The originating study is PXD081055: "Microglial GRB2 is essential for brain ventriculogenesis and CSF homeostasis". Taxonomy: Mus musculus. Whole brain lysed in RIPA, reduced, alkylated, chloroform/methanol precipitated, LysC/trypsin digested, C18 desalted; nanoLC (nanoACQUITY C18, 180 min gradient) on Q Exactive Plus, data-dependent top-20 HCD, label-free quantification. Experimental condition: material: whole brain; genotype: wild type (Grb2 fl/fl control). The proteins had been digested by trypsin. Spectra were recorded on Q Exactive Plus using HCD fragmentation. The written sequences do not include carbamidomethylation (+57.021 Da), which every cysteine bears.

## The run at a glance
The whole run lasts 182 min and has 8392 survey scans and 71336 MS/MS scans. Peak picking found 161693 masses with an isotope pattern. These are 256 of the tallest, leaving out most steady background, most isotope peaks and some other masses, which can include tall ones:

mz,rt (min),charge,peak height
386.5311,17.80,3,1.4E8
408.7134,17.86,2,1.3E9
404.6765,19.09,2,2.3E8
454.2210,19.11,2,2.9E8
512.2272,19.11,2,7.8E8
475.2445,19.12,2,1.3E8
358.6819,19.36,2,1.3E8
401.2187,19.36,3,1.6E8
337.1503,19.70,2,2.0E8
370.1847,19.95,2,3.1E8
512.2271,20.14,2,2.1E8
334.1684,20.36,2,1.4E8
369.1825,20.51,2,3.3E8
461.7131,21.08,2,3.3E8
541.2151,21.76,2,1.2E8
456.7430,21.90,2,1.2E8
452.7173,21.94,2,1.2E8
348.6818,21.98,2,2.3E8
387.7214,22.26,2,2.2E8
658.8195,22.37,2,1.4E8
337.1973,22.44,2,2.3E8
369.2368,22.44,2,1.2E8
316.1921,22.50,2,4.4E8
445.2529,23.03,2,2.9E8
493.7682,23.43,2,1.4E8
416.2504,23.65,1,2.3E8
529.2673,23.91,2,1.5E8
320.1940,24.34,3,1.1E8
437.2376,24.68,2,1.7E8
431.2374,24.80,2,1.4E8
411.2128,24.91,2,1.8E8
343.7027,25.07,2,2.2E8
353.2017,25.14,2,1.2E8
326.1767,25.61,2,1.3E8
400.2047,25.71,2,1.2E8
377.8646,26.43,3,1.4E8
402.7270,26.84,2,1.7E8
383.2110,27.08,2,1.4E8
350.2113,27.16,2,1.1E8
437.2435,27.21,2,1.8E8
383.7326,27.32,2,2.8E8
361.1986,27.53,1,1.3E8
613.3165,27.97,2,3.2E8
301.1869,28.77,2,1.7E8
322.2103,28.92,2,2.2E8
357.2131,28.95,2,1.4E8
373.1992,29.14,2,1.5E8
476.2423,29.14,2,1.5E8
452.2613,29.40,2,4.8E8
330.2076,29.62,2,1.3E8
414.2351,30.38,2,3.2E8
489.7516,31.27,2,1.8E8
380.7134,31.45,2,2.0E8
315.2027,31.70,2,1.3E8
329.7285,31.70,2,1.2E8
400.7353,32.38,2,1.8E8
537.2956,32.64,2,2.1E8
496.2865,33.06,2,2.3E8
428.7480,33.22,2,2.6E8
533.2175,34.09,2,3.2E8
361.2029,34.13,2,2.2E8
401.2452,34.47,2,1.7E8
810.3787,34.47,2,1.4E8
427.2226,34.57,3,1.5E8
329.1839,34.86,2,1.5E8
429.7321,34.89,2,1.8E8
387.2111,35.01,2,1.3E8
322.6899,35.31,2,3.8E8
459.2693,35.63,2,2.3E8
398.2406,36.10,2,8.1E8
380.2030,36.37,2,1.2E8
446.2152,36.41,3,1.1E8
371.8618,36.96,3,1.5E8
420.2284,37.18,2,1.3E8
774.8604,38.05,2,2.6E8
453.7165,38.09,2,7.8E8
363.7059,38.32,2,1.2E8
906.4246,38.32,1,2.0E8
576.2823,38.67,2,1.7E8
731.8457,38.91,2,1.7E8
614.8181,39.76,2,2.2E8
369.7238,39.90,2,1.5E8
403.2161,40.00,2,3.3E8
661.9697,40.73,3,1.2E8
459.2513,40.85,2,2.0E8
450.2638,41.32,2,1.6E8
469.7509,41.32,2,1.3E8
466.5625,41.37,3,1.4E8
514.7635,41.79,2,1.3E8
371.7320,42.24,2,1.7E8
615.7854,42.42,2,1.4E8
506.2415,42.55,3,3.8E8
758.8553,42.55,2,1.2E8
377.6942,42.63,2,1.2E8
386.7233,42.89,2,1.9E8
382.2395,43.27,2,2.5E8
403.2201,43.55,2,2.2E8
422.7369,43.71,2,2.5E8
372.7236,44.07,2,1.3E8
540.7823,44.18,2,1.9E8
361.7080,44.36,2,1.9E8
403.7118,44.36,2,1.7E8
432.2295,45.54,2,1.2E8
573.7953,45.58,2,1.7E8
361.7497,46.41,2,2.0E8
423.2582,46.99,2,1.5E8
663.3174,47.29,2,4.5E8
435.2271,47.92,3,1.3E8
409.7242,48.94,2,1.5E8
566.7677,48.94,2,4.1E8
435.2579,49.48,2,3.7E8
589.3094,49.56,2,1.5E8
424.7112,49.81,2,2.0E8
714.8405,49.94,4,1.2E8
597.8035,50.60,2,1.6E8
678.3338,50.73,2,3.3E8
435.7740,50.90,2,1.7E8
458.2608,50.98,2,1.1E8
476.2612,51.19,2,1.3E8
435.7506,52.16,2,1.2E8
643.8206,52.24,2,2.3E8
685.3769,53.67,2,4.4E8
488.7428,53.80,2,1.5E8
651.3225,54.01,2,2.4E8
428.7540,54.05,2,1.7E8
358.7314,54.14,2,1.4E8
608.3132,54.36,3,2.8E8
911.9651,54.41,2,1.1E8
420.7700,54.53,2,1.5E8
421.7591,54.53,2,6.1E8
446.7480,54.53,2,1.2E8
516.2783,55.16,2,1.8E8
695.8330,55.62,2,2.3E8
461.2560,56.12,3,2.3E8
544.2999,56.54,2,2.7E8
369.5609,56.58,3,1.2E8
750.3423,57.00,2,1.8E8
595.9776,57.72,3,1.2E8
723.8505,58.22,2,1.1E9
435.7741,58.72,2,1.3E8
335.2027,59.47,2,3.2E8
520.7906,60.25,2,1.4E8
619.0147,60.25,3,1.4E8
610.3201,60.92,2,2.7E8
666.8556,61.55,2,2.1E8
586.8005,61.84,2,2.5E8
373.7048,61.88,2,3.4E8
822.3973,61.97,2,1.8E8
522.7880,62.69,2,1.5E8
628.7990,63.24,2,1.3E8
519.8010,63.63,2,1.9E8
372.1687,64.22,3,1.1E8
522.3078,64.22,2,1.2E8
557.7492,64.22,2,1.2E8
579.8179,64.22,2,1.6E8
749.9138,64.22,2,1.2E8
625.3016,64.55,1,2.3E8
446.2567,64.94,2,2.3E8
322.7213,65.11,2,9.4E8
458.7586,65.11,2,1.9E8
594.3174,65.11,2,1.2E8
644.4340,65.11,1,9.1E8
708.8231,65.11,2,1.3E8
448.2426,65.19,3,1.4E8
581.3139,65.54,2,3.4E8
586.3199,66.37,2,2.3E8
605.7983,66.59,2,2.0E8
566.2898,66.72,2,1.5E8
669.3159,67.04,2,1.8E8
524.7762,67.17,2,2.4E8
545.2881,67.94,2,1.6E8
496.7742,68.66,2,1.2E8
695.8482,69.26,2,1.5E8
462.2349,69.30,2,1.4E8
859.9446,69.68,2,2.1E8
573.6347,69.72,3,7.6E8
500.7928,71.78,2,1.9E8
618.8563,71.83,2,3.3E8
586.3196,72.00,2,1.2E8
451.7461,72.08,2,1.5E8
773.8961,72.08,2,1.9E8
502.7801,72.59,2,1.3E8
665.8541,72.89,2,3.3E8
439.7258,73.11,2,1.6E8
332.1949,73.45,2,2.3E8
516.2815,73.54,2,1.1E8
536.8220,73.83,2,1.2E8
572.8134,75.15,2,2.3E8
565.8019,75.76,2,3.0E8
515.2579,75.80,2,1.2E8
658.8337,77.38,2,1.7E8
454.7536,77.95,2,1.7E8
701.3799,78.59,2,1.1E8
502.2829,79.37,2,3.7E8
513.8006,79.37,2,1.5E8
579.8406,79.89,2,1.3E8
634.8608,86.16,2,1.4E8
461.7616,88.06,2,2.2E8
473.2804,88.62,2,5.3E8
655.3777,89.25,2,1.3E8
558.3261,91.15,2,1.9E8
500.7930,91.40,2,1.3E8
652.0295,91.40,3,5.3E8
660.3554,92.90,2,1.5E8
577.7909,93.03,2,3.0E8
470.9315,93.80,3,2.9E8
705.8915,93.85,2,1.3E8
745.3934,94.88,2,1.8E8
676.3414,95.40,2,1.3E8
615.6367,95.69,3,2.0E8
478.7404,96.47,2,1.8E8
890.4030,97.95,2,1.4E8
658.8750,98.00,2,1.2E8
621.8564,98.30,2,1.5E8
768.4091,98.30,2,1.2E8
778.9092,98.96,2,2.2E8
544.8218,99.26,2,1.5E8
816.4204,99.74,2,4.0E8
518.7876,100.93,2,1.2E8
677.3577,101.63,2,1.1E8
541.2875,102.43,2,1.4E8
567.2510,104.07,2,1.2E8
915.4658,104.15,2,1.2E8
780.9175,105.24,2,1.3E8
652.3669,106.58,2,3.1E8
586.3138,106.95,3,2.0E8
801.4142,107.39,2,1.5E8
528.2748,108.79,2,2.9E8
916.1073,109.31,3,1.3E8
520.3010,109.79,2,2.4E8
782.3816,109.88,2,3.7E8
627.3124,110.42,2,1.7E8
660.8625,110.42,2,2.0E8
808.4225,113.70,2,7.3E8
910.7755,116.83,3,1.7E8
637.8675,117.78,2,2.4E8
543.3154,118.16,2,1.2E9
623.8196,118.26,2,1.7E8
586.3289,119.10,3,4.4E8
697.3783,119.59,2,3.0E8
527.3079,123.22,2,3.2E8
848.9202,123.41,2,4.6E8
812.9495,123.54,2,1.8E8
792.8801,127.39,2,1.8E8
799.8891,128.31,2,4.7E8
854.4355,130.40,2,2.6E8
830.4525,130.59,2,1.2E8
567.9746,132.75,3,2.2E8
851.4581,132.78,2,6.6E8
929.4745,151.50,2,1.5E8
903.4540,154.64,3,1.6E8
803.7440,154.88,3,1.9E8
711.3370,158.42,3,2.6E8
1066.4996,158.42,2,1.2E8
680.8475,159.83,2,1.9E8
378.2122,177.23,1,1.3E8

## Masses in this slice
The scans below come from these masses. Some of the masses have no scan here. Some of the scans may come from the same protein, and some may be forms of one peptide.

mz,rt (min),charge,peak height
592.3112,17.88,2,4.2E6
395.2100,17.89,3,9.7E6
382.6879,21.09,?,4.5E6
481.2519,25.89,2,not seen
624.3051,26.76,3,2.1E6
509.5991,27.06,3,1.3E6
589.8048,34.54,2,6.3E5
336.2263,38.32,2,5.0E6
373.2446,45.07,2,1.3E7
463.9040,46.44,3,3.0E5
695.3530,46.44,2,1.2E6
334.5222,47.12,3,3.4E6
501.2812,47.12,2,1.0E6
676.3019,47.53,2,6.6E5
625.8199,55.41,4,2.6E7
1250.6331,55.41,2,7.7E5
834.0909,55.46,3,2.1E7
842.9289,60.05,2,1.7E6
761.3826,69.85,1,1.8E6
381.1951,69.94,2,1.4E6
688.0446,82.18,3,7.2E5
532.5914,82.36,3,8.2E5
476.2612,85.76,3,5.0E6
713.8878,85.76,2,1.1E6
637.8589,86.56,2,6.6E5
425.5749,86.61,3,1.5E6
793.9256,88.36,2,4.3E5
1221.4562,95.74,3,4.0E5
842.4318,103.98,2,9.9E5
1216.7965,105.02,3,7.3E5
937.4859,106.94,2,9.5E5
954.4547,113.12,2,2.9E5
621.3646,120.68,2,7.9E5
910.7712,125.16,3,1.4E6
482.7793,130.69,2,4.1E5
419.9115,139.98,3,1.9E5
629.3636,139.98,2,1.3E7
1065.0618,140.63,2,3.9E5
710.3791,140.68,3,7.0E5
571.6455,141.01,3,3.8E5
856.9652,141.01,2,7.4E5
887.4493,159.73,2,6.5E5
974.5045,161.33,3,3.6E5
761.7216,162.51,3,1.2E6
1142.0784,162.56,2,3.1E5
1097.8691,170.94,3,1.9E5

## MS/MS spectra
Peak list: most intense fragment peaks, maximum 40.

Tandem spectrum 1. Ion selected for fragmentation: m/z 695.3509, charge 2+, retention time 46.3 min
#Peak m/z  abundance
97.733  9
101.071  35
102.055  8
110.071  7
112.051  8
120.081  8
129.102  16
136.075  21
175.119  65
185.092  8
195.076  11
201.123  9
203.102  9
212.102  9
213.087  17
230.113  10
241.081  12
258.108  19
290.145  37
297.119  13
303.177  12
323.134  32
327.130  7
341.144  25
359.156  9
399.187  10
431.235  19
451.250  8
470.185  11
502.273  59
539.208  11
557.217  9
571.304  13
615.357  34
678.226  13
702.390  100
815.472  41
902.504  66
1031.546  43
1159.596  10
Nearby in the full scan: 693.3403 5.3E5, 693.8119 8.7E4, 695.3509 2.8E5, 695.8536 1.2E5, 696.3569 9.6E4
Top hit: ETQESLSLAQQR (confidence 0.99)
Source protein: Liprin-alpha-2 (Ppfia2, Q8BSS9)
Assignments: 101.071 (Imm-Q), 102.055 (a1), 175.119 (y1), 201.123 (int(SL)), 203.102 (a2), 212.102 (int(TQ-H2O)), 213.087 (b2-H2O), 230.113 (int(TQ)), 258.108 (int(QE)), 303.177 (y2), 341.144 (b3-H2O), 359.156 (b3), 431.235 (y3), 470.185 (b4-H2O), 502.273 (y4), 557.217 (b5-H2O), 571.304 (y10-H2O++), 615.357 (y5), 702.390 (y6), 815.472 (y7), 902.504 (y8), 1031.546 (y9), 1159.596 (y10)

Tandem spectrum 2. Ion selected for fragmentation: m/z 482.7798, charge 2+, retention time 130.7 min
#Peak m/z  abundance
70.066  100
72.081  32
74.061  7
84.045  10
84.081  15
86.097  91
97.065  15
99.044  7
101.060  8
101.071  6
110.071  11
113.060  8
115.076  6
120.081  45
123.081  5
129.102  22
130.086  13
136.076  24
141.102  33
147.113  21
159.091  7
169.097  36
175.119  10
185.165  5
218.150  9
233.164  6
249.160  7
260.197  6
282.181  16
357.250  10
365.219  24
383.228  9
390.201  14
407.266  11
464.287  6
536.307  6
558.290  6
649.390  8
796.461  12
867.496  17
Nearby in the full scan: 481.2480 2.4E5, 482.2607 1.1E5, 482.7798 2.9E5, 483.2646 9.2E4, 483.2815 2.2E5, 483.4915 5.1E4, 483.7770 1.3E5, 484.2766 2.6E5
Top hit: PAFLEFLK (confidence 0.90)
Assignments: 70.066 (Imm-P), 84.045 (Imm-E-H2O), 84.081 (Imm-K-NH3), 86.097 (Imm-L/I), 120.081 (Imm-F), 129.102 (y1-H2O), 130.086 (y1-NH3), 141.102 (a2), 147.113 (y1), 169.097 (b2), 260.197 (y2), 390.201 (int(FLE)), 407.266 (y3), 536.307 (y4), 558.290 (b5), 649.390 (y5), 796.461 (y6), 867.496 (y7)

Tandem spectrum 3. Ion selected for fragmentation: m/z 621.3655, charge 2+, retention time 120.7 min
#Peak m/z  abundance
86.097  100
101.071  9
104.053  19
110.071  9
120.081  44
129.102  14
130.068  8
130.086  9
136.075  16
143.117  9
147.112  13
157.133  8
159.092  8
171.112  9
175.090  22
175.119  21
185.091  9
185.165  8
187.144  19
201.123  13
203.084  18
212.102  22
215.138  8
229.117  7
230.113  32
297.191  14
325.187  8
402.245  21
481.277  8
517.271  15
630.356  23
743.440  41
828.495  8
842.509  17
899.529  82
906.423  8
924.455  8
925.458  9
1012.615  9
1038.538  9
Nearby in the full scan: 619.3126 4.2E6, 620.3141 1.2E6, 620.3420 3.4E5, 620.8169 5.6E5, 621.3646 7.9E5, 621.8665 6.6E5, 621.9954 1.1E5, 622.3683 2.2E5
Top hit: GATIGVLLDLNR (confidence 0.99)
Source protein: E3 ubiquitin-protein ligase TRIM9 (Trim9, Q8C7M3)
Assignments: 86.097 (Imm-L/I), 101.071 (a2), 143.117 (int(IG-CO)), 171.112 (int(IG)), 175.119 (y1), 187.144 (int(TI-CO)), 201.123 (int(LD-CO)), 212.102 (b3-H2O), 215.138 (int(TI)), 229.117 (int(LD)), 230.113 (b3), 325.187 (b4-H2O), 402.245 (y3), 481.277 (b6-H2O), 517.271 (y4), 630.356 (y5), 743.440 (y6), 842.509 (y7), 899.529 (y8), 1012.615 (y9)

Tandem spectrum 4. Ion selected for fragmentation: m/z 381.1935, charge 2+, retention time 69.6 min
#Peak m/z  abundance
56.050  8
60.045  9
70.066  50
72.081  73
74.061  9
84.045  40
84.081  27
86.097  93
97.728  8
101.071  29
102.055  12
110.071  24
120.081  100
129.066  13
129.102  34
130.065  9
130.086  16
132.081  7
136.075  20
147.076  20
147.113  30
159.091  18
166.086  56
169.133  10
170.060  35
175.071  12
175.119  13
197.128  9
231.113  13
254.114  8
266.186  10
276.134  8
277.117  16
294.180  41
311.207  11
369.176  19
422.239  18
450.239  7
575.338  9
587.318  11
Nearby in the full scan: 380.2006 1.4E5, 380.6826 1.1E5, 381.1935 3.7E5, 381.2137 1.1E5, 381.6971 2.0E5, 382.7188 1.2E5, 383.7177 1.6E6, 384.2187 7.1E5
Top hit: SSPPVQF (confidence 0.90)
Source protein: AP-2 complex subunit alpha-1 (Ap2a1, P17426)
Assignments: 60.045 (a1), 70.066 (Imm-P), 72.081 (Imm-V), 84.045 (Imm-Q-NH3), 101.071 (Imm-Q), 120.081 (Imm-F), 147.076 (a2), 166.086 (y1), 175.071 (b2), 254.114 (b3-H2O), 276.134 (y2-H2O), 277.117 (y2-NH3), 294.180 (int(PPV)), 369.176 (b4), 422.239 (int(PPVQ)), 450.239 (b5-H2O), 587.318 (y5)

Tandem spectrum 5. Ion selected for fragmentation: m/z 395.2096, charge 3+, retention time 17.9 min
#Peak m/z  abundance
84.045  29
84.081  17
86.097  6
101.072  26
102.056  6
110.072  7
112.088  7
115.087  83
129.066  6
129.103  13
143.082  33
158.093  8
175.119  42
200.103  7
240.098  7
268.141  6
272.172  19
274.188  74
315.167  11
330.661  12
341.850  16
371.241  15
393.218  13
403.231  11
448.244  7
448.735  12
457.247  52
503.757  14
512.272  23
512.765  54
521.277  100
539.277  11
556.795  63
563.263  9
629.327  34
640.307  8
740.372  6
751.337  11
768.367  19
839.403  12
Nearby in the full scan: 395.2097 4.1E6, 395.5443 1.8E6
Top hit: AAQQRPEEVR (confidence 0.99)
Source protein: Dipeptidyl peptidase 3 (Dpp3, Q99KK7)
Assignments: 84.045 (Imm-E-H2O), 101.072 (Imm-Q), 102.056 (Imm-E), 112.088 (Imm-R-NH3), 115.087 (a2), 143.082 (b2), 158.093 (y1-NH3), 175.119 (y1), 200.103 (int(AQ)), 274.188 (y2), 315.167 (y5++), 393.218 (y6++), 403.231 (y3), 448.244 (y7-H2O++), 448.735 (y7-NH3++), 457.247 (y7++), 512.272 (y8-H2O++), 512.765 (y8-NH3++), 521.277 (y8++), 556.795 (y9++), 629.327 (y5)

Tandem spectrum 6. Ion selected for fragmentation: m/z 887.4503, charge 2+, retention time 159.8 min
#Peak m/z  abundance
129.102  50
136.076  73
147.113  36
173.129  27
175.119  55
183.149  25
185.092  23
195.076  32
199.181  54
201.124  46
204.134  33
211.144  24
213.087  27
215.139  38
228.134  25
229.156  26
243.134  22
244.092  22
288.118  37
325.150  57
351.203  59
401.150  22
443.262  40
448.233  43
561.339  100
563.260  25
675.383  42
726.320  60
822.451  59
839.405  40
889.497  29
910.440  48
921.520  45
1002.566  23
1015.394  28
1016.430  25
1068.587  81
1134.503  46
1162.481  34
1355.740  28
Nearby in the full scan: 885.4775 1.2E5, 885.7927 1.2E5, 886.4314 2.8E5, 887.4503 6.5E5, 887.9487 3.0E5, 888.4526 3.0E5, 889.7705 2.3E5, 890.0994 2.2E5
Top hit: ETGMSSLFVFNPIFGK (confidence 0.99)
Source protein: ER membrane protein complex subunit 1 (Emc1, Q8C7X2)
Assignments: 129.102 (y1-H2O), 147.113 (y1), 204.134 (y2), 213.087 (b2-H2O), 288.118 (b3), 351.203 (y3), 401.150 (b4-H2O), 561.339 (y5), 675.383 (y6), 822.451 (y7), 921.520 (y8), 1068.587 (y9), 1355.740 (y12)

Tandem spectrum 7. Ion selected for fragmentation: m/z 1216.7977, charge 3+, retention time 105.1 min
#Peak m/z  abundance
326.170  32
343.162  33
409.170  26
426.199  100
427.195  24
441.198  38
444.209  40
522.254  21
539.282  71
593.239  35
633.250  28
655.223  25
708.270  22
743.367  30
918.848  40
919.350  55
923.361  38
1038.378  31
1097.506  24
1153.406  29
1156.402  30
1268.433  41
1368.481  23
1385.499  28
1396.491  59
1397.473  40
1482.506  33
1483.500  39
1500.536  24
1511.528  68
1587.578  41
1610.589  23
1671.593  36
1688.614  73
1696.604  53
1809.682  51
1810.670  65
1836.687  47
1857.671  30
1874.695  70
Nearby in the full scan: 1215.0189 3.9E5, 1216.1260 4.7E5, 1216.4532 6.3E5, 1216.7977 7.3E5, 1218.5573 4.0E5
Top hit: FSEMMDHMGGDEDVDLPEVDGADDDSQDSDDEK via the M+3 peak (confidence 0.90)
Source protein: Prostaglandin E synthase 3 (Ptges3, Q9R0Q7)
Assignments: 326.170 (int(DLP)), 343.162 (int(VDGA)), 441.198 (int(PEVD)), 593.239 (y5), 708.270 (y6), 918.848 (y17++), 919.350 (y17++ iso1), 923.361 (y8), 1038.378 (y9), 1153.406 (y10), 1268.433 (y11), 1396.491 (y13), 1482.506 (b13), 1483.500 (b13 iso1), 1511.528 (y14), 1610.589 (y15), 1696.604 (b15), 1809.682 (b16), 1836.687 (y17)

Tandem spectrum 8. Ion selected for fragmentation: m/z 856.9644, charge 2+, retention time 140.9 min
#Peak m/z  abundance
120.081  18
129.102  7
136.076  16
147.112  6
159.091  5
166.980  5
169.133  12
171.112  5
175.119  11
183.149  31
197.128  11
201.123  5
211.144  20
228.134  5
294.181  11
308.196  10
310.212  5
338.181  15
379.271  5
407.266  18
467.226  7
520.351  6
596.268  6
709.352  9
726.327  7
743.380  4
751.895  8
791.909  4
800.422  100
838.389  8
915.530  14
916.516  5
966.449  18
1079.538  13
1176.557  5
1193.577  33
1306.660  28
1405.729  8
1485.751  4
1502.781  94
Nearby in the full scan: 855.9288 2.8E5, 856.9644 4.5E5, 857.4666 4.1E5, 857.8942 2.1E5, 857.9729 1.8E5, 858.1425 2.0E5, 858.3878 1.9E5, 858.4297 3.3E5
Top hit: LPPVLNLQELEEYR (confidence 0.99)
Source protein: Syndetin (Vps50, Q8CI71)
Assignments: 136.076 (Imm-Y), 169.133 (int(PV-CO)), 175.119 (y1), 183.149 (a2), 197.128 (int(PV)), 211.144 (b2), 228.134 (int(LN)), 294.181 (int(PPV)), 308.196 (b3), 310.212 (int(PVL)), 338.181 (y2), 379.271 (a4), 407.266 (b4), 467.226 (y3), 520.351 (b5), 596.268 (y4), 709.352 (y5), 743.380 (y12-NH3++), 751.895 (y12++), 791.909 (y13-NH3++), 800.422 (y13++), 838.389 (y6), 966.449 (y7), 1079.538 (y8), 1176.557 (y9-NH3), 1193.577 (y9), 1306.660 (y10), 1405.729 (y11), 1485.751 (y12-NH3), 1502.781 (y12)

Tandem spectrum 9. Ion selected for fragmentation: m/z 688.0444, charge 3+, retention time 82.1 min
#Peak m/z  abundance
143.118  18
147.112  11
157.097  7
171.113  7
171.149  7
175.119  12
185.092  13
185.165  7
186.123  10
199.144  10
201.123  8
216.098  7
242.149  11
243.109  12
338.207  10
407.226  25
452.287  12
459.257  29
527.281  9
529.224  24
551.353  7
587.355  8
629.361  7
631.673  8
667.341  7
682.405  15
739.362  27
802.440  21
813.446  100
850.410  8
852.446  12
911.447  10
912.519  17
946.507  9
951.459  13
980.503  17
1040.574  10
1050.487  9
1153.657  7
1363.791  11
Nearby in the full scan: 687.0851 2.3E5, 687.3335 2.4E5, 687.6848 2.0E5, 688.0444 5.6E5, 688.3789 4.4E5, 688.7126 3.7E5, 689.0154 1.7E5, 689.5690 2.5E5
Top hit: GLPSSQEPLLQVPEKPSQK (confidence 0.99)
Source protein: Transforming acidic coiled-coil-containing protein 2 (Tacc2, Q9JJG0)
Assignments: 143.118 (a2), 147.112 (y1), 157.097 (int(PS-CO)), 171.113 (b2), 185.092 (int(PS)), 216.098 (int(SQ)), 242.149 (int(LQ)), 407.226 (y7++), 452.287 (int(PLLQ)), 459.257 (y4), 529.224 (int(PSSQE)), 551.353 (int(PLLQV)), 587.355 (y5), 667.341 (int(PEKPSQ)), 682.405 (y12++), 802.440 (b15++), 813.446 (y7), 912.519 (y8), 946.507 (y17++), 1040.574 (y9), 1153.657 (y10), 1363.791 (y12)

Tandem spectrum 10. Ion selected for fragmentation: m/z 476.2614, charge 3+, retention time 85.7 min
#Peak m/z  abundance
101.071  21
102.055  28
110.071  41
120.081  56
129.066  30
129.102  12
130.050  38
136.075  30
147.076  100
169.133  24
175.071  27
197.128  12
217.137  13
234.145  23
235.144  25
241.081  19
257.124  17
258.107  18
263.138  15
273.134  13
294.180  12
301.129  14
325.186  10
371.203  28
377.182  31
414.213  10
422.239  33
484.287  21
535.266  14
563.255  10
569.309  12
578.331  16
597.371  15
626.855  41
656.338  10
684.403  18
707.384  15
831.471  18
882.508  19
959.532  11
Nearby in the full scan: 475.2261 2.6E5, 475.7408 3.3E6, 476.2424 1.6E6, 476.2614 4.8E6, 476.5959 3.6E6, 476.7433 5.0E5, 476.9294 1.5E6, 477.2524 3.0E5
Top hit: SSPPVQFSLLHSK (confidence 0.99)
Source protein: AP-2 complex subunit alpha-1 (Ap2a1, P17426)
Assignments: 101.071 (Imm-Q), 110.071 (Imm-H), 120.081 (Imm-F), 129.102 (y1-H2O), 147.076 (a2), 169.133 (int(PV-CO)), 175.071 (b2), 197.128 (int(PV)), 234.145 (y2), 294.180 (int(PPV)), 325.186 (int(PVQ)), 371.203 (y3), 422.239 (int(PPVQ)), 484.287 (y4), 569.309 (int(PPVQF)), 578.331 (y10++), 597.371 (y5), 626.855 (y11++), 656.338 (int(PPVQFS)), 684.403 (y6), 831.471 (y7), 959.532 (y8)

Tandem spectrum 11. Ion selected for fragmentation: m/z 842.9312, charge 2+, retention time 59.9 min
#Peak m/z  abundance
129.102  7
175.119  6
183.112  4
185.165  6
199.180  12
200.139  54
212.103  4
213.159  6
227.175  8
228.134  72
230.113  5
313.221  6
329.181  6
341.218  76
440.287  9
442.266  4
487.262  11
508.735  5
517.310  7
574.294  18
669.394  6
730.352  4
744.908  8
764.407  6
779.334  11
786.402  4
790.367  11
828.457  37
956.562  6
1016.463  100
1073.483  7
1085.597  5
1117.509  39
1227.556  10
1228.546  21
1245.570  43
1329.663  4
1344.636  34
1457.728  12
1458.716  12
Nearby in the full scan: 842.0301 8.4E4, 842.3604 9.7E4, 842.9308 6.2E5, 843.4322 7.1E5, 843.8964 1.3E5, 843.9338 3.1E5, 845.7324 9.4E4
Top hit: NILVQTPESESPQSR (confidence 0.99)
Source protein: E3 ubiquitin-protein ligase TRIM9 (Trim9, Q8C7M3)
Assignments: 175.119 (y1), 185.165 (int(LV-CO)), 199.180 (int(IL-CO)), 200.139 (a2), 212.103 (int(QT-H2O)), 213.159 (int(LV)), 227.175 (int(IL)), 228.134 (b2), 230.113 (int(QT)), 313.221 (a3), 329.181 (int(VQT)), 341.218 (b3), 440.287 (b4), 442.266 (int(LVQT)), 487.262 (y4), 508.735 (y9++), 574.294 (y5), 669.394 (b6), 790.367 (y7), 1016.463 (y9), 1117.509 (y10), 1227.556 (y11-H2O), 1228.546 (y11-NH3), 1245.570 (y11), 1344.636 (y12), 1457.728 (y13)

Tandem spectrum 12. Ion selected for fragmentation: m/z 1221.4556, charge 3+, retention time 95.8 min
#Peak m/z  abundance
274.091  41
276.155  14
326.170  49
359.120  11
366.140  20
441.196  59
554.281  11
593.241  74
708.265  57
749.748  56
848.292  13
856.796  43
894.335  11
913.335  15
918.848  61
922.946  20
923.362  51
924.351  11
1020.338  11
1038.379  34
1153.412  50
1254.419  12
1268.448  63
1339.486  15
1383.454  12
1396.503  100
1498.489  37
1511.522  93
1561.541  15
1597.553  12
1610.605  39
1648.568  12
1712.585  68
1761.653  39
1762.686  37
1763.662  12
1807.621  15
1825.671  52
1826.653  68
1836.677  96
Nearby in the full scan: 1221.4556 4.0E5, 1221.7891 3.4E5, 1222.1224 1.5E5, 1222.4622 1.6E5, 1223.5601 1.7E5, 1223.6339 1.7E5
Top hit: FSEM(+15.99)MDHMGGDEDVDLPEVDGADDDSQDSDDEK via the M+1 peak (confidence 0.40) / FSEMM(+15.99)DHMGGDEDVDLPEVDGADDDSQDSDDEK via the M+1 peak (confidence 0.30) / FSEMMDHM(+15.99)GGDEDVDLPEVDGADDDSQDSDDEK via the M+1 peak (confidence 0.25)
Too few site-determining ions to place the modification firmly.
Source protein: Prostaglandin E synthase 3 (Ptges3, Q9R0Q7)
Assignments under the best match: 276.155 (y2), 326.170 (int(DLP)), 359.120 (int(GGDE)), 441.196 (int(PEVD)), 593.241 (y5), 708.265 (y6), 749.748 (b13++), 856.796 (b15++), 913.335 (b16++), 918.848 (y17++), 923.362 (y8), 1038.379 (y9), 1153.412 (y10), 1254.419 (b11), 1268.448 (y11), 1339.486 (y12), 1383.454 (b12), 1396.503 (y13), 1498.489 (b13), 1511.522 (y14), 1597.553 (b14), 1610.605 (y15), 1712.585 (b15), 1825.671 (b16), 1836.677 (y17)

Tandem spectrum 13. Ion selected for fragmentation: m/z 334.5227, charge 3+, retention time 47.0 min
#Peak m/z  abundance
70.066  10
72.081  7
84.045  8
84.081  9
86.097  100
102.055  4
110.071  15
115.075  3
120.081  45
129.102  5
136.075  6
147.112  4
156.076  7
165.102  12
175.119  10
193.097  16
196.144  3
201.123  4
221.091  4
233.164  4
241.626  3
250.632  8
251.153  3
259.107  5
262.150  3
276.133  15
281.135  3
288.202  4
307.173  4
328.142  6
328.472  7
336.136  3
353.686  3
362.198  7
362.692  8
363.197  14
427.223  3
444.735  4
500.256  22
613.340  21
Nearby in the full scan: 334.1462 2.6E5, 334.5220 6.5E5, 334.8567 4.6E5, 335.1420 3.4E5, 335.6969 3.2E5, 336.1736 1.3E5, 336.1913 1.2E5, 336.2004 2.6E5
Top hit: IFQIHTSR (confidence 0.99)
Source protein: 26S proteasome regulatory subunit 4 (Psmc1, P62192)
Assignments: 84.045 (Imm-Q-NH3), 86.097 (Imm-L/I), 110.071 (Imm-H), 120.081 (Imm-F), 175.119 (y1), 233.164 (a2), 241.626 (y4-H2O++), 250.632 (y4++), 262.150 (y2), 276.133 (int(FQ)), 307.173 (y5++), 362.198 (b6-NH3++), 362.692 (y6-NH3++), 363.197 (y3), 444.735 (y7++), 500.256 (y4), 613.340 (y5)

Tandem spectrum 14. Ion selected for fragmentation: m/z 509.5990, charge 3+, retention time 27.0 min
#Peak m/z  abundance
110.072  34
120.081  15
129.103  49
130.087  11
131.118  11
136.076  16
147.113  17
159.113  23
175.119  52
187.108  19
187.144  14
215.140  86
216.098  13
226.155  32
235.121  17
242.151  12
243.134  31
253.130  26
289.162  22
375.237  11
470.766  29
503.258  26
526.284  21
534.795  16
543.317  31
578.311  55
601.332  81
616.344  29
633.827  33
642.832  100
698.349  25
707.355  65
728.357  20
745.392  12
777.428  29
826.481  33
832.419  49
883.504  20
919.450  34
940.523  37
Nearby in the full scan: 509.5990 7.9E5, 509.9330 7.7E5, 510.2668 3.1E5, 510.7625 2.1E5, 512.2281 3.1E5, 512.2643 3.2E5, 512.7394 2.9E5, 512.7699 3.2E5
Top hit: LEESQGGPKPETVR (confidence 0.99)
Source protein: GTPase-activating Rap/Ran-GAP domain-like protein 3 (Garnl3, Q3V0G7)
Assignments: 175.119 (y1), 215.140 (a2), 216.098 (int(SQ)), 226.155 (int(PK)), 243.134 (b2), 375.237 (y3), 470.766 (y9++), 503.258 (b10-H2O++), 526.284 (y10-NH3++), 534.795 (y10++), 578.311 (y11++), 601.332 (y5), 633.827 (y12-H2O++), 642.832 (y12++), 698.349 (y13-H2O++), 707.355 (y13++), 826.481 (y7), 883.504 (y8), 940.523 (y9)

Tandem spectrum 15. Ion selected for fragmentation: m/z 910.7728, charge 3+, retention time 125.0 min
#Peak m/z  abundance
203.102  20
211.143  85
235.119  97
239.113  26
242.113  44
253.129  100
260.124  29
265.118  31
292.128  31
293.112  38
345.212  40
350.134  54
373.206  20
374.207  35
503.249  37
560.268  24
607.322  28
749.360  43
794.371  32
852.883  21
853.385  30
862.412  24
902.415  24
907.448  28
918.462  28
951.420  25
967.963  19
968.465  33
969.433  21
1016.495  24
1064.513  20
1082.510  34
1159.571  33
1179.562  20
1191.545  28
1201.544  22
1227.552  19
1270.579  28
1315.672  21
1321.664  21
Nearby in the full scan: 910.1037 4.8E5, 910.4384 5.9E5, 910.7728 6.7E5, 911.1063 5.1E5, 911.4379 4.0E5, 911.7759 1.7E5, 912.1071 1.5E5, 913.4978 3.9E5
Top hit: THIDTSTELRYSVGSLVDSQSDYR via the M+1 peak (confidence 0.50)
Source protein: Liprin-alpha-2 (Ppfia2, Q8BSS9), if the peptide is right
Assignments: 239.113 (b2), 951.420 (y8-H2O), 969.433 (y8), 1064.513 (y9-H2O), 1082.510 (y9)

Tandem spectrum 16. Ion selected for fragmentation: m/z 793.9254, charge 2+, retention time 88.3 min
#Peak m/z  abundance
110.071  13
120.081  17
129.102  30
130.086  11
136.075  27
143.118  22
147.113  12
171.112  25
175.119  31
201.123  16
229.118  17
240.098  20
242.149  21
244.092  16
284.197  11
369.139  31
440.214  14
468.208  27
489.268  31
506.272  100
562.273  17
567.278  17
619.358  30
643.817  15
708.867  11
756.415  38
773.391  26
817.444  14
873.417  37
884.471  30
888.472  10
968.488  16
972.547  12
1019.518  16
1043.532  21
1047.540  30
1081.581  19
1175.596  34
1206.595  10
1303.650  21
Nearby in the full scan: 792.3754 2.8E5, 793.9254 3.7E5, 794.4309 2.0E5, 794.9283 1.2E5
Top hit: AVLQQYQHLPSFR (confidence 0.99)
Source protein: Vacuolar protein sorting-associated protein 51 homolog (Vps51, Q3UVL4)
Assignments: 110.071 (Imm-H), 120.081 (Imm-F), 136.075 (Imm-Y), 143.118 (a2), 171.112 (b2), 175.119 (y1), 242.149 (int(LQ)), 284.197 (b3), 506.272 (y4), 619.358 (y5), 643.817 (y10-NH3++), 708.867 (y11++), 756.415 (y6), 884.471 (y7), 968.488 (b8), 1047.540 (y8), 1081.581 (b9), 1175.596 (y9), 1303.650 (y10)

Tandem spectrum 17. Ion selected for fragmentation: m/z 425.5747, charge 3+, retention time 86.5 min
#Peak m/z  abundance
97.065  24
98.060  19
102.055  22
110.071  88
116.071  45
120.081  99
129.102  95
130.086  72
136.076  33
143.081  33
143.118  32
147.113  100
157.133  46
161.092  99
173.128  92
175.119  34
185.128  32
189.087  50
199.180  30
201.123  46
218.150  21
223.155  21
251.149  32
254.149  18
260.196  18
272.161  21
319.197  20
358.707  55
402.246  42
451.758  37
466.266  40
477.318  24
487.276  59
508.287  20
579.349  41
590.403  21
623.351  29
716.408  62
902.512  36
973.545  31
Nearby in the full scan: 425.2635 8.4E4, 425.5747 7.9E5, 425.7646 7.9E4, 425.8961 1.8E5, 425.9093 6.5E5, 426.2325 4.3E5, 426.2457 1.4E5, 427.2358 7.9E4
Top hit: TSLASVHLFTAK (confidence 0.99)
Source protein: Vacuolar protein sorting-associated protein 51 homolog (Vps51, Q3UVL4)
Assignments: 110.071 (Imm-H), 120.081 (Imm-F), 129.102 (y1-H2O), 130.086 (y1-NH3), 147.113 (y1), 157.133 (int(LA-CO)), 161.092 (a2), 185.128 (int(LA)), 189.087 (b2), 201.123 (y2-NH3), 218.150 (y2), 223.155 (int(HL-CO)), 251.149 (int(HL)), 254.149 (int(SLA-H2O)), 272.161 (int(SLA)), 319.197 (y3), 358.707 (y6++), 451.758 (y8++), 466.266 (y4), 487.276 (y9++), 579.349 (y5), 716.408 (y6), 902.512 (y8), 973.545 (y9)

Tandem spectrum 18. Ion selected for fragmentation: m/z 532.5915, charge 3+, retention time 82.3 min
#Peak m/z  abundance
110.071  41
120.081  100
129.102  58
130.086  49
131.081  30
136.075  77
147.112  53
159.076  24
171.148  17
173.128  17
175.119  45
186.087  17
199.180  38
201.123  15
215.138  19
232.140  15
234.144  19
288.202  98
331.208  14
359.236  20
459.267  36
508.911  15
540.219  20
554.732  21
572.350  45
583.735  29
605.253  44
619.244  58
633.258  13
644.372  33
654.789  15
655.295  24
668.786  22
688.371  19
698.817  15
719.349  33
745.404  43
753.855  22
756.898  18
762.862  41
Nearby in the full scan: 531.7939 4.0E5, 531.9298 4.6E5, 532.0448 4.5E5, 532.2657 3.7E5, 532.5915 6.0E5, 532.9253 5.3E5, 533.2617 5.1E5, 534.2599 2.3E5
Top hit: ASAELALGENNEVLK and a calcium ion in place of two protons (+37.947 Da), position not fixed by the fragments (confidence 0.40)
Source protein: Aspartate aminotransferase, mitochondrial (Got2, P05202), if the peptide is right
Assignments: 129.102 (y1-H2O), 130.086 (y1-NH3), 131.081 (a2), 147.112 (y1), 159.076 (b2), 508.911 (y14+++), 719.349 (y13++), 753.855 (y14-H2O++), 762.862 (y14++)

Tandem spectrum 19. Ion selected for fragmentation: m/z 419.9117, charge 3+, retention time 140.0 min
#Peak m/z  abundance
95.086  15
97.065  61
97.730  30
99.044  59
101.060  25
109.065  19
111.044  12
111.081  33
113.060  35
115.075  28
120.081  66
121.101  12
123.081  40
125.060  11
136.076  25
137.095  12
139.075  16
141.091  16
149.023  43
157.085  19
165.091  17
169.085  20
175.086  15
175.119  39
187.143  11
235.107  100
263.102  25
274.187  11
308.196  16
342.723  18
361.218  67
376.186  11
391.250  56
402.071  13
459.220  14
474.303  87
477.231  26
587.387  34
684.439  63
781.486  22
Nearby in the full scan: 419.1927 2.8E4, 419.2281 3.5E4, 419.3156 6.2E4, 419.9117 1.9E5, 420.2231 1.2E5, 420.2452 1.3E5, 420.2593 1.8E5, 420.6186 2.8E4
Top hit: DFLTPPLLSVR (confidence 0.99)
Source protein: AP-2 complex subunit alpha-1 (Ap2a1, P17426)
Assignments: 120.081 (Imm-F), 175.119 (y1), 235.107 (a2), 263.102 (b2), 274.187 (y2), 308.196 (int(PPL)), 342.723 (y6++), 361.218 (y3), 376.186 (b3), 391.250 (y7++), 459.220 (b4-H2O), 474.303 (y4), 477.231 (b4), 587.387 (y5), 684.439 (y6), 781.486 (y7)

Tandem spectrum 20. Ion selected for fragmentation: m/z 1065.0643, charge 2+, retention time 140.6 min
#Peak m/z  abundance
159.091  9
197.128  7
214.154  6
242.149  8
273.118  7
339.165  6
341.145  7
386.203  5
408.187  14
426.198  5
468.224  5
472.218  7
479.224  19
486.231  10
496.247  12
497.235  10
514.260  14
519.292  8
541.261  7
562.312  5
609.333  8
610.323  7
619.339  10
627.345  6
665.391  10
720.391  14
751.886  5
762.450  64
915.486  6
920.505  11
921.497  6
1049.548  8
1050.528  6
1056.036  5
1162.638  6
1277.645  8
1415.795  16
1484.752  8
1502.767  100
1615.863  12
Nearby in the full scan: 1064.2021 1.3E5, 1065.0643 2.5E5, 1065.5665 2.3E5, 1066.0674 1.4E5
Top hit: QLNSALPQDIESLTGGLTGSK (confidence 0.90)
Source protein: Liprin-alpha-2 (Ppfia2, Q8BSS9)
Assignments: 214.154 (a2), 242.149 (b2), 273.118 (int(NSA)), 339.165 (b3-NH3), 341.145 (int(PQD)), 386.203 (int(LNSA)), 426.198 (b4-NH3), 496.247 (b5-H2O), 497.235 (b5-NH3), 514.260 (b5), 562.312 (y6), 609.333 (b6-H2O), 610.323 (b6-NH3), 619.339 (y7), 627.345 (b6), 720.391 (y8), 751.886 (y15++), 920.505 (y10), 1049.548 (y11), 1056.036 (p-H2O++), 1162.638 (y12), 1277.645 (y13), 1484.752 (y15-H2O), 1502.767 (y15), 1615.863 (y16)

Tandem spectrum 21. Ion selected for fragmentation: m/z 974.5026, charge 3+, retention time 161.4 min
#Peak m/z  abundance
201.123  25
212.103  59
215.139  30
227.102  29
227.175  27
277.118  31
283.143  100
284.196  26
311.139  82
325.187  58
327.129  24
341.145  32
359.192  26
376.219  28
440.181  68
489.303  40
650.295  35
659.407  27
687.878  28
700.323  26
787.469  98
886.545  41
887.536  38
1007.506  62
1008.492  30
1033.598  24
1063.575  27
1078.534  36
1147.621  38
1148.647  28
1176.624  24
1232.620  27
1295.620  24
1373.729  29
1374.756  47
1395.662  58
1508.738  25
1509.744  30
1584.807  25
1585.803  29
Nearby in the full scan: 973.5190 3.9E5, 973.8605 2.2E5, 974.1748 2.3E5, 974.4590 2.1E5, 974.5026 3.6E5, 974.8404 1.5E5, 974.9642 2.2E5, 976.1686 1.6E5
Top hit: LLGFGSALLDNVDPNPENFVGAGIIQTK plus a sodium ion in place of a proton (+21.982 Da), site not determined (confidence 0.40)
Source protein: AP-2 complex subunit alpha-1 (Ap2a1, P17426), if the peptide is right
Assignments: 227.175 (b2), 284.196 (b3), 327.129 (int(DPN)), 341.145 (int(NPE)), 359.192 (y3-NH3), 376.219 (y3), 489.303 (y4), 659.407 (y6), 787.469 (y8), 886.545 (y9), 1033.598 (y10), 1373.729 (y13), 1584.807 (y15), 1585.803 (y15 iso1)

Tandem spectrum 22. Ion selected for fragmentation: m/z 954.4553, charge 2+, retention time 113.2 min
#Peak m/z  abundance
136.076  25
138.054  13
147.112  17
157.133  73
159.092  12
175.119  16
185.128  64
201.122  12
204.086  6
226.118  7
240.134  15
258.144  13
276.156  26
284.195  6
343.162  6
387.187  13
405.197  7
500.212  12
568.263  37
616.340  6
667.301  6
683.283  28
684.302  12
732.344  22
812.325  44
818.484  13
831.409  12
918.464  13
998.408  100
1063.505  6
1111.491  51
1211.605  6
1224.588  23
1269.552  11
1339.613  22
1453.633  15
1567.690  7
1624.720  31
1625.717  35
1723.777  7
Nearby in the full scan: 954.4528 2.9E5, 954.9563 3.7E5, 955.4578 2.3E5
Top hit: AIVGNNDLLWEDYEEK (confidence 0.99)
Source protein: Bridging integrator 2 (Bin2, D3Z6Q9)
Assignments: 136.076 (Imm-Y), 147.112 (y1), 157.133 (a2), 159.092 (Imm-W), 185.128 (b2), 258.144 (y2-H2O), 276.156 (y2), 284.195 (b3), 343.162 (int(NDL)), 387.187 (y3-H2O), 405.197 (y3), 568.263 (y4), 667.301 (b7-NH3), 683.283 (y5), 812.325 (y6), 998.408 (y7), 1111.491 (y8), 1224.588 (y9), 1339.613 (y10), 1453.633 (y11), 1567.690 (y12), 1624.720 (y13), 1625.717 (y13 iso1), 1723.777 (y14)

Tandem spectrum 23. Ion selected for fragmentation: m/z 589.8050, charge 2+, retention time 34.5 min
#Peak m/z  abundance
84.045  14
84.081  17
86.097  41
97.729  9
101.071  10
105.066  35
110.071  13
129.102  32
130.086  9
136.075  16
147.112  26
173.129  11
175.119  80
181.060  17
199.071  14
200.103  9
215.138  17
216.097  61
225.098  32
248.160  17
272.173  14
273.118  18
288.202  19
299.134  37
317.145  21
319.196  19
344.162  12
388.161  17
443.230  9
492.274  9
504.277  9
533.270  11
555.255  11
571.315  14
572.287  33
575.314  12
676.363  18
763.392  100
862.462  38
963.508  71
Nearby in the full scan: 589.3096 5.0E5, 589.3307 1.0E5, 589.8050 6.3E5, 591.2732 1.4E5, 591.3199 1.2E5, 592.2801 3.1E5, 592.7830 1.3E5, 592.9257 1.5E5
Top hit: SQTVSTASELR (confidence 0.99)
Source protein: Syndetin (Vps50, Q8CI71)
Assignments: 84.045 (Imm-E-H2O), 86.097 (Imm-L/I), 101.071 (Imm-Q), 175.119 (y1), 199.071 (b2-NH3), 216.097 (b2), 288.202 (y2), 299.134 (b3-H2O), 317.145 (b3), 504.277 (y4), 575.314 (y5), 676.363 (y6), 763.392 (y7), 862.462 (y8), 963.508 (y9)

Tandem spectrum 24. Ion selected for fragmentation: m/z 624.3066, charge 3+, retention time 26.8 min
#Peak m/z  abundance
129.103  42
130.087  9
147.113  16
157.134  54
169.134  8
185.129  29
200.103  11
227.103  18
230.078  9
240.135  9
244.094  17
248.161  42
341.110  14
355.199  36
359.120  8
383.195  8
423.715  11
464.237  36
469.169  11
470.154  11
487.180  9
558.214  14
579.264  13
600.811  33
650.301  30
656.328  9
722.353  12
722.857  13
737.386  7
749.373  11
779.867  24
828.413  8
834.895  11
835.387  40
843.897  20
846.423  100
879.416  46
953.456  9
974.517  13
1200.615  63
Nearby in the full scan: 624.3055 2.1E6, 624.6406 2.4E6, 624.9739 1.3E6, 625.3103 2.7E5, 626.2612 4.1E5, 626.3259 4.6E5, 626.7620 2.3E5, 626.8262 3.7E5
Top hit: IAQDNEPEKPVADSETK (confidence 0.99)
Source protein: Excitatory amino acid transporter 1 (Slc1a3, P56564)
Assignments: 129.103 (y1-H2O), 130.087 (y1-NH3), 147.113 (y1), 157.134 (a2), 185.129 (b2), 200.103 (int(AQ)), 227.103 (int(EP)), 230.078 (int(DN)), 244.094 (int(QD)), 248.161 (y2), 341.110 (int(DNE-H2O)), 355.199 (int(PEK)), 359.120 (int(DNE)), 383.195 (int(PVAD)), 423.715 (y8++), 464.237 (y4), 487.180 (int(QDNE)), 579.264 (y5), 600.811 (y11++), 650.301 (y6), 656.328 (y12-H2O++), 722.353 (y13++), 722.857 (y13++ iso1), 749.373 (y7), 779.867 (y14++), 828.413 (y8-H2O), 834.895 (y15-H2O++), 835.387 (y15-NH3++), 843.897 (y15++), 846.423 (y8), 879.416 (y16++), 974.517 (y9), 1200.615 (y11)

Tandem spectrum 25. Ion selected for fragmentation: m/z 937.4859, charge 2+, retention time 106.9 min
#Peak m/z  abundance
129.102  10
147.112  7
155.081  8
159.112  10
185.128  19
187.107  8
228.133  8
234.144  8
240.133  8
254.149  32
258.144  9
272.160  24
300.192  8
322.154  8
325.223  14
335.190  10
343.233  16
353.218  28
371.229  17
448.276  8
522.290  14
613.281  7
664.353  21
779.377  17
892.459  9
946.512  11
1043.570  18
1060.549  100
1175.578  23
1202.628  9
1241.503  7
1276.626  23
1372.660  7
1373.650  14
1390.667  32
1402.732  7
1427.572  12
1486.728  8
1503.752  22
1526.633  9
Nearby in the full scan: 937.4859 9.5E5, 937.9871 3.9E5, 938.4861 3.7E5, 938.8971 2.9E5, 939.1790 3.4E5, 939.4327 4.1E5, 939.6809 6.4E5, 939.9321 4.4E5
Top hit: LASVLNTDPALDSELTSK (confidence 0.90)
Source protein: Dipeptidyl peptidase 3 (Dpp3, Q99KK7)
Assignments: 129.102 (y1-H2O), 147.112 (y1), 159.112 (int(SV-CO)), 185.128 (b2), 187.107 (int(SV)), 228.133 (int(LN)), 234.144 (y2), 240.133 (int(ASV-H2O)), 254.149 (b3-H2O), 258.144 (int(ASV)), 272.160 (b3), 300.192 (int(SVL)), 335.190 (y3), 343.233 (a4), 353.218 (b4-H2O), 371.229 (b4), 448.276 (y4), 613.281 (int(PALDSE)), 664.353 (y6), 779.377 (y7), 892.459 (y8), 1060.549 (y10), 1175.578 (y11), 1276.626 (y12), 1372.660 (y13-H2O), 1373.650 (y13-NH3), 1390.667 (y13), 1486.728 (y14-NH3), 1503.752 (y14)

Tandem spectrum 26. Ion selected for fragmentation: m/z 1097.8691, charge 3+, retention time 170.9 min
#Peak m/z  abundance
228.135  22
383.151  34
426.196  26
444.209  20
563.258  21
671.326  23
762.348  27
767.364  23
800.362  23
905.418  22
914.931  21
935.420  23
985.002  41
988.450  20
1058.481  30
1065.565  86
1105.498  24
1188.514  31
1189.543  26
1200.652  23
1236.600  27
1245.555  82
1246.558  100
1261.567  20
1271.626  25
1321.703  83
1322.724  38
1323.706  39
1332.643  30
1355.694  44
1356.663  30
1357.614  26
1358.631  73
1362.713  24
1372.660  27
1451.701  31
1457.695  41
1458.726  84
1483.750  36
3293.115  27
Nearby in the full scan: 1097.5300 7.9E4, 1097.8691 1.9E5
Top hit: unknown

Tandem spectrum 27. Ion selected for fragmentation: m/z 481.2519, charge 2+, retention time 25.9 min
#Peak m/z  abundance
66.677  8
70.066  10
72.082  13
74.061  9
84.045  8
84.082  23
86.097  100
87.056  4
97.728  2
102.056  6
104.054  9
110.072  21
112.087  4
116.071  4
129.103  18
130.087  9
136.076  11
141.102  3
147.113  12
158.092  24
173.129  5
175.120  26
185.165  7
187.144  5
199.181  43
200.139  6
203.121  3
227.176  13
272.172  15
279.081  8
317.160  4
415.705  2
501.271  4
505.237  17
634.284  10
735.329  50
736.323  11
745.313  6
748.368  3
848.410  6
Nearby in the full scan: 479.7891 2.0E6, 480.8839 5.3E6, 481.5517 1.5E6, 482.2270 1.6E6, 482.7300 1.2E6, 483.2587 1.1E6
Top hit: LLTESNER (confidence 0.85) / ILTESNER (confidence 0.10)
The I/L forms fit the peaks equally well.
Source protein: Liprin-alpha-2 (Ppfia2, Q8BSS9) (or a close relative)
Assignments under the best match: 74.061 (Imm-T), 84.045 (Imm-E-H2O), 86.097 (Imm-L/I), 87.056 (Imm-N), 102.056 (Imm-E), 112.087 (Imm-R-NH3), 158.092 (y1-NH3), 175.120 (y1), 199.181 (a2), 227.176 (b2), 415.705 (y7-H2O++), 505.237 (y4), 634.284 (y5), 735.329 (y6), 848.410 (y7)

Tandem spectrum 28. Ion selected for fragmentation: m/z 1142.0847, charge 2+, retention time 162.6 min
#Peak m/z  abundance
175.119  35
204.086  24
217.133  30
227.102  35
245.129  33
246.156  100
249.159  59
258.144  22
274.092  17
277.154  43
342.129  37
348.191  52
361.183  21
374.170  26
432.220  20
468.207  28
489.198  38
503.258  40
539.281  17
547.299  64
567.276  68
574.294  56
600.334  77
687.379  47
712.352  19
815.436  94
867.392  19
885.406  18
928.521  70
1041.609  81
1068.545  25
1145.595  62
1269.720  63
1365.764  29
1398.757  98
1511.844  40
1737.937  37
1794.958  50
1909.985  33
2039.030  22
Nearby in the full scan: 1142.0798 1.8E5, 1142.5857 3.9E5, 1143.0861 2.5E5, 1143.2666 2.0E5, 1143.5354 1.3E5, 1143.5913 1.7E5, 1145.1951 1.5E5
Top hit: FPEDGPELEEVLIQLAAADAR (confidence 0.99)
Source protein: Dipeptidyl peptidase 3 (Dpp3, Q99KK7)
Assignments: 175.119 (y1), 217.133 (a2), 227.102 (int(PE)), 245.129 (b2), 246.156 (y2), 342.129 (int(PED)), 361.183 (y3), 374.170 (b3), 432.220 (y4), 489.198 (b4), 503.258 (y5), 574.294 (y6), 687.379 (y7), 815.436 (y8), 867.392 (b8-H2O), 885.406 (b8), 928.521 (y9), 1041.609 (y10), 1068.545 (y20++), 1269.720 (y12), 1398.757 (y13), 1511.844 (y14), 1737.937 (y16), 1794.958 (y17), 1909.985 (y18), 2039.030 (y19)

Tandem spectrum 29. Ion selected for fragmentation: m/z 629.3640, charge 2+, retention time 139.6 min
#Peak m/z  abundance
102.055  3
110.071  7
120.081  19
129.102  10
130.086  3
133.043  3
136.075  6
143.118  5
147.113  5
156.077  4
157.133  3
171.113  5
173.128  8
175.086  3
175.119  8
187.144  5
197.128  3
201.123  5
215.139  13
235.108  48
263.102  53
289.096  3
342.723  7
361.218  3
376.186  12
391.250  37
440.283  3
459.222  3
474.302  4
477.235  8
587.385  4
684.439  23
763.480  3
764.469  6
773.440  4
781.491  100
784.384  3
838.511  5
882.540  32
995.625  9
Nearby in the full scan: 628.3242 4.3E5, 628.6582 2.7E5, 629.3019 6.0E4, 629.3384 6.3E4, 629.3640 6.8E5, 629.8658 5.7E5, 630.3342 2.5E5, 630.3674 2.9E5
The same neutral mass as scan 19, at another charge and at about the same time. Recurring here: that scan's y1, y3, y4, y5, y6, y6++, y7 and y7++.
Top hit: DFLTPPLLSVR (confidence 0.99)
Source protein: AP-2 complex subunit alpha-1 (Ap2a1, P17426)
Assignments: 120.081 (Imm-F), 173.128 (int(LS-CO)), 175.119 (y1), 187.144 (int(LT-CO)), 197.128 (int(LT-H2O)), 201.123 (int(LS)), 215.139 (int(LT)), 235.108 (a2), 263.102 (b2), 342.723 (y6++), 361.218 (y3), 376.186 (b3), 391.250 (y7++), 459.222 (b4-H2O), 474.302 (y4), 477.235 (b4), 587.385 (y5), 684.439 (y6), 763.480 (y7-H2O), 764.469 (y7-NH3), 781.491 (y7), 882.540 (y8), 995.625 (y9)

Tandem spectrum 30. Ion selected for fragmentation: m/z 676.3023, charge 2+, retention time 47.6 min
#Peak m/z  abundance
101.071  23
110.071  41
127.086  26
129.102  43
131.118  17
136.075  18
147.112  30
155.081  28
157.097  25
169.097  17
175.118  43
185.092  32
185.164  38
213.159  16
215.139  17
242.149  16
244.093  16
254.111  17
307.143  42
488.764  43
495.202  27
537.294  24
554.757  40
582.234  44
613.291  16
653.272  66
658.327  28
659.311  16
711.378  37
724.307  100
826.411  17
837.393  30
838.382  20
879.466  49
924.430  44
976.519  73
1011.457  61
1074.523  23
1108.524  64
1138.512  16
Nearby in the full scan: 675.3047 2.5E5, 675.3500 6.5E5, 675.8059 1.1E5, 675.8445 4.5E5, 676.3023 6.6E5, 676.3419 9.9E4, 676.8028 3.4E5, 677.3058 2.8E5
Top hit: GDAPSSLAASGMCK (confidence 0.99)
Source protein: GTPase-activating Rap/Ran-GAP domain-like protein 3 (Garnl3, Q3V0G7)
Assignments: 129.102 (y1-H2O), 147.112 (y1), 157.097 (int(PS-CO)), 169.097 (int(AP)), 185.092 (int(PS)), 244.093 (b3), 307.143 (y2), 495.202 (y4), 554.757 (y11++), 582.234 (y5), 653.272 (y6), 724.307 (y7), 837.393 (y8), 924.430 (y9), 1011.457 (y10), 1108.524 (y11)

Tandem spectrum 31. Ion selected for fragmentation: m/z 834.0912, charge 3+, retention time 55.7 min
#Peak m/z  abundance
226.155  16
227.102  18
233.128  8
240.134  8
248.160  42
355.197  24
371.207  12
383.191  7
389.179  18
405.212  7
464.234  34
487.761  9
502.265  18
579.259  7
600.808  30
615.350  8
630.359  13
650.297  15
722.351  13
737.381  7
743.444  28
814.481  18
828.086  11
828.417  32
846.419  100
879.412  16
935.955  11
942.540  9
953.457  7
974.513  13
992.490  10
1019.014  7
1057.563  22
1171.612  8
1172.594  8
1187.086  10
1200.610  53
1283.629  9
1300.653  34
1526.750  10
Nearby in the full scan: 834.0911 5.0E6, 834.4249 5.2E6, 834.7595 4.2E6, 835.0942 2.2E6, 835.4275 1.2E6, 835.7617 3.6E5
Against scan 24, the neutral mass is about 629.35 Da heavier. Shared peaks include that scan's y5, y6, y8, y9, y11, y11++, y13++ and y16++. Moved by the same mass: that scan's b2 to 814.481 (b7 here).
Top hit: KPYQLIAQDNEPEKPVADSETK (confidence 0.99)
Source protein: Excitatory amino acid transporter 1 (Slc1a3, P56564)
Assignments: 226.155 (b2), 227.102 (int(EP)), 248.160 (y2), 355.197 (int(PEK)), 371.207 (b3-H2O), 383.191 (int(PVAD)), 389.179 (int(PYQ)), 405.212 (int(YQL)), 464.234 (y4), 487.761 (y9++), 502.265 (int(PYQL)), 579.259 (y5), 600.808 (y11++), 615.350 (int(PYQLI)), 630.359 (b5), 650.297 (y6), 722.351 (y13++), 743.444 (b6), 814.481 (b7), 828.086 (p-H2O+++), 828.417 (p-NH3+++), 846.419 (y8), 879.412 (y16++), 935.955 (y17++), 942.540 (b8), 974.513 (y9), 992.490 (y18++), 1019.014 (b18++), 1057.563 (b9), 1171.612 (b10), 1200.610 (y11), 1283.629 (b11-NH3), 1300.653 (b11), 1526.750 (b13)

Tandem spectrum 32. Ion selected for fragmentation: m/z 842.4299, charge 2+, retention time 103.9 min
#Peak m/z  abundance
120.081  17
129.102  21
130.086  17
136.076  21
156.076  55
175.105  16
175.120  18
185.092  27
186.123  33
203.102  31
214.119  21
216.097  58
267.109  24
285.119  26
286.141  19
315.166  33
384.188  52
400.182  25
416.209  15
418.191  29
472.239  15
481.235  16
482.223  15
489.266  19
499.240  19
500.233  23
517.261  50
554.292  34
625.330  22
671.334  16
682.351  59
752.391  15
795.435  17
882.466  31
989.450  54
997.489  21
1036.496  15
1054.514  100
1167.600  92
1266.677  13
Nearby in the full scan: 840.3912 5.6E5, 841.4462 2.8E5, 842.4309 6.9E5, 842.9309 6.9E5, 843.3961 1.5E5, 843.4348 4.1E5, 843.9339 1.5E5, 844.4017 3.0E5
Top hit: TTTNVLGDSLGAGIVEH (confidence 0.99)
Source protein: Excitatory amino acid transporter 1 (Slc1a3, P56564)
Assignments: 156.076 (y1), 175.105 (a2), 185.092 (b2-H2O), 186.123 (int(NV-CO)), 203.102 (b2), 214.119 (int(NV)), 216.097 (int(TN)), 267.109 (y2-H2O), 285.119 (y2), 286.141 (b3-H2O), 315.166 (int(TNV)), 384.188 (y3), 400.182 (b4-H2O), 418.191 (b4), 489.266 (a5), 500.233 (b5-NH3), 517.261 (b5), 554.292 (y5), 625.330 (y6), 682.351 (y7), 795.435 (y8), 882.466 (y9), 997.489 (y10), 1036.496 (y11-H2O), 1054.514 (y11), 1167.600 (y12), 1266.677 (y13)

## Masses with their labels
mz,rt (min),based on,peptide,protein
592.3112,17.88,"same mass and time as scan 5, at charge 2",AAQQRPEEVR,Dpp3
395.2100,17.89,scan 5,AAQQRPEEVR,Dpp3
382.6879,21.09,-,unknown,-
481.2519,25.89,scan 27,LLTESNER,Ppfia2 (or a close relative)
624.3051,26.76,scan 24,IAQDNEPEKPVADSETK,Slc1a3
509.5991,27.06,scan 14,LEESQGGPKPETVR,Garnl3
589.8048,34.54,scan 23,SQTVSTASELR,Vps50
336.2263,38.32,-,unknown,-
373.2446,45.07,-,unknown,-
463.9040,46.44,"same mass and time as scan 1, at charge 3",ETQESLSLAQQR,Ppfia2
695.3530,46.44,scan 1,ETQESLSLAQQR,Ppfia2
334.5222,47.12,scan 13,IFQIHTSR,Psmc1
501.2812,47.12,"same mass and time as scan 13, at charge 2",IFQIHTSR,Psmc1
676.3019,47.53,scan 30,GDAPSSLAASGMCK,Garnl3
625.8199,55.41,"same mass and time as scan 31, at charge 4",KPYQLIAQDNEPEKPVADSETK,Slc1a3
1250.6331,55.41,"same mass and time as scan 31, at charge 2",KPYQLIAQDNEPEKPVADSETK,Slc1a3
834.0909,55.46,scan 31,KPYQLIAQDNEPEKPVADSETK,Slc1a3
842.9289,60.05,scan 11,NILVQTPESESPQSR,Trim9
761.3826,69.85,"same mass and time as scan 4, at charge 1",SSPPVQF,Ap2a1
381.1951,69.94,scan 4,SSPPVQF,Ap2a1
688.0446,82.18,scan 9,GLPSSQEPLLQVPEKPSQK,Tacc2
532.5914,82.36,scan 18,"ASAELALGENNEVLK, carrying a calcium ion in place of two protons (+37.947 Da) at an undetermined site (only a guess)","Got2, if the peptide is right"
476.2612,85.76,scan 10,SSPPVQFSLLHSK,Ap2a1
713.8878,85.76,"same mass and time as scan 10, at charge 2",SSPPVQFSLLHSK,Ap2a1
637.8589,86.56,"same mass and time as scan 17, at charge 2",TSLASVHLFTAK,Vps51
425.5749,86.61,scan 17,TSLASVHLFTAK,Vps51
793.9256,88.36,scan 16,AVLQQYQHLPSFR,Vps51
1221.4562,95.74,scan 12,FSEM(+15.99)MDHMGGDEDVDLPEVDGADDDSQDSDDEK via the M+1 peak (site uncertain),Ptges3
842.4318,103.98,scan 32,TTTNVLGDSLGAGIVEH,Slc1a3
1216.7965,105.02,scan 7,FSEMMDHMGGDEDVDLPEVDGADDDSQDSDDEK via the M+3 peak,Ptges3
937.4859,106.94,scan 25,LASVLNTDPALDSELTSK,Dpp3
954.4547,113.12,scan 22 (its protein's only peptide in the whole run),AIVGNNDLLWEDYEEK,Bin2 (rests on one peptide)
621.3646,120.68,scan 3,GATIGVLLDLNR,Trim9
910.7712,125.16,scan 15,THIDTSTELRYSVGSLVDSQSDYR via the M+1 peak (only a guess),"Ppfia2, if the peptide is right"
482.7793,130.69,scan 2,PAFLEFLK,-
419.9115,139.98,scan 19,DFLTPPLLSVR,Ap2a1
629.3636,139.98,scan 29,DFLTPPLLSVR,Ap2a1
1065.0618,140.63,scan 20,QLNSALPQDIESLTGGLTGSK,Ppfia2
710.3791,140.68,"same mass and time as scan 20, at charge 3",QLNSALPQDIESLTGGLTGSK,Ppfia2
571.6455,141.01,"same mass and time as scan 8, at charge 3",LPPVLNLQELEEYR,Vps50
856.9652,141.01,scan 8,LPPVLNLQELEEYR,Vps50
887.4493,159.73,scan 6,ETGMSSLFVFNPIFGK,Emc1
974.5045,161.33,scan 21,"LLGFGSALLDNVDPNPENFVGAGIIQTK and a sodium ion in place of a proton (+21.982 Da), position not fixed by the fragments (only a guess)","Ap2a1, if the peptide is right"
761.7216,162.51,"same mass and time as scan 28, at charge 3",FPEDGPELEEVLIQLAAADAR,Dpp3
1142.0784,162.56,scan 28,FPEDGPELEEVLIQLAAADAR,Dpp3
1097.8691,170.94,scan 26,unknown,-

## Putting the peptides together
- Scans 1, 20 and 27: 3 peptides of Liprin-alpha-2 (Ppfia2, Q8BSS9). These scans cover residues 51-62, 76-96 and 472-479 of its 1257 residues. 1 of the peptides could also come from a close relative. Scan 15 may belong here too.
- Scans 3 and 11: 2 peptides of E3 ubiquitin-protein ligase TRIM9 (Trim9, Q8C7M3). These scans cover residues 36-50 and 740-751 of its 817 residues.
- Scans 4, 10, 19 and 29: 3 peptides of AP-2 complex subunit alpha-1 (Ap2a1, P17426). These scans cover residues 517-529 and 833-843 of its 977 residues. Scan 21 may belong here too.
- Scans 5, 25 and 28: 3 peptides of Dipeptidyl peptidase 3 (Dpp3, Q99KK7). These scans cover residues 132-141, 216-233 and 704-724 of its 738 residues.
- Scans 8 and 23: 2 peptides of Syndetin (Vps50, Q8CI71). These scans cover residues 77-90 and 767-777 of its 964 residues.
- Scans 14 and 30: 2 peptides of GTPase-activating Rap/Ran-GAP domain-like protein 3 (Garnl3, Q3V0G7). These scans cover residues 485-498 and 962-975 of its 1038 residues.
- Scans 16 and 17: 2 peptides of Vacuolar protein sorting-associated protein 51 homolog (Vps51, Q3UVL4). These scans cover residues 208-220 and 459-470 of its 782 residues.
- Scans 24, 31 and 32: 3 peptides of Excitatory amino acid transporter 1 (Slc1a3, P56564). These scans cover residues 480-496 and 521-542 of its 543 residues.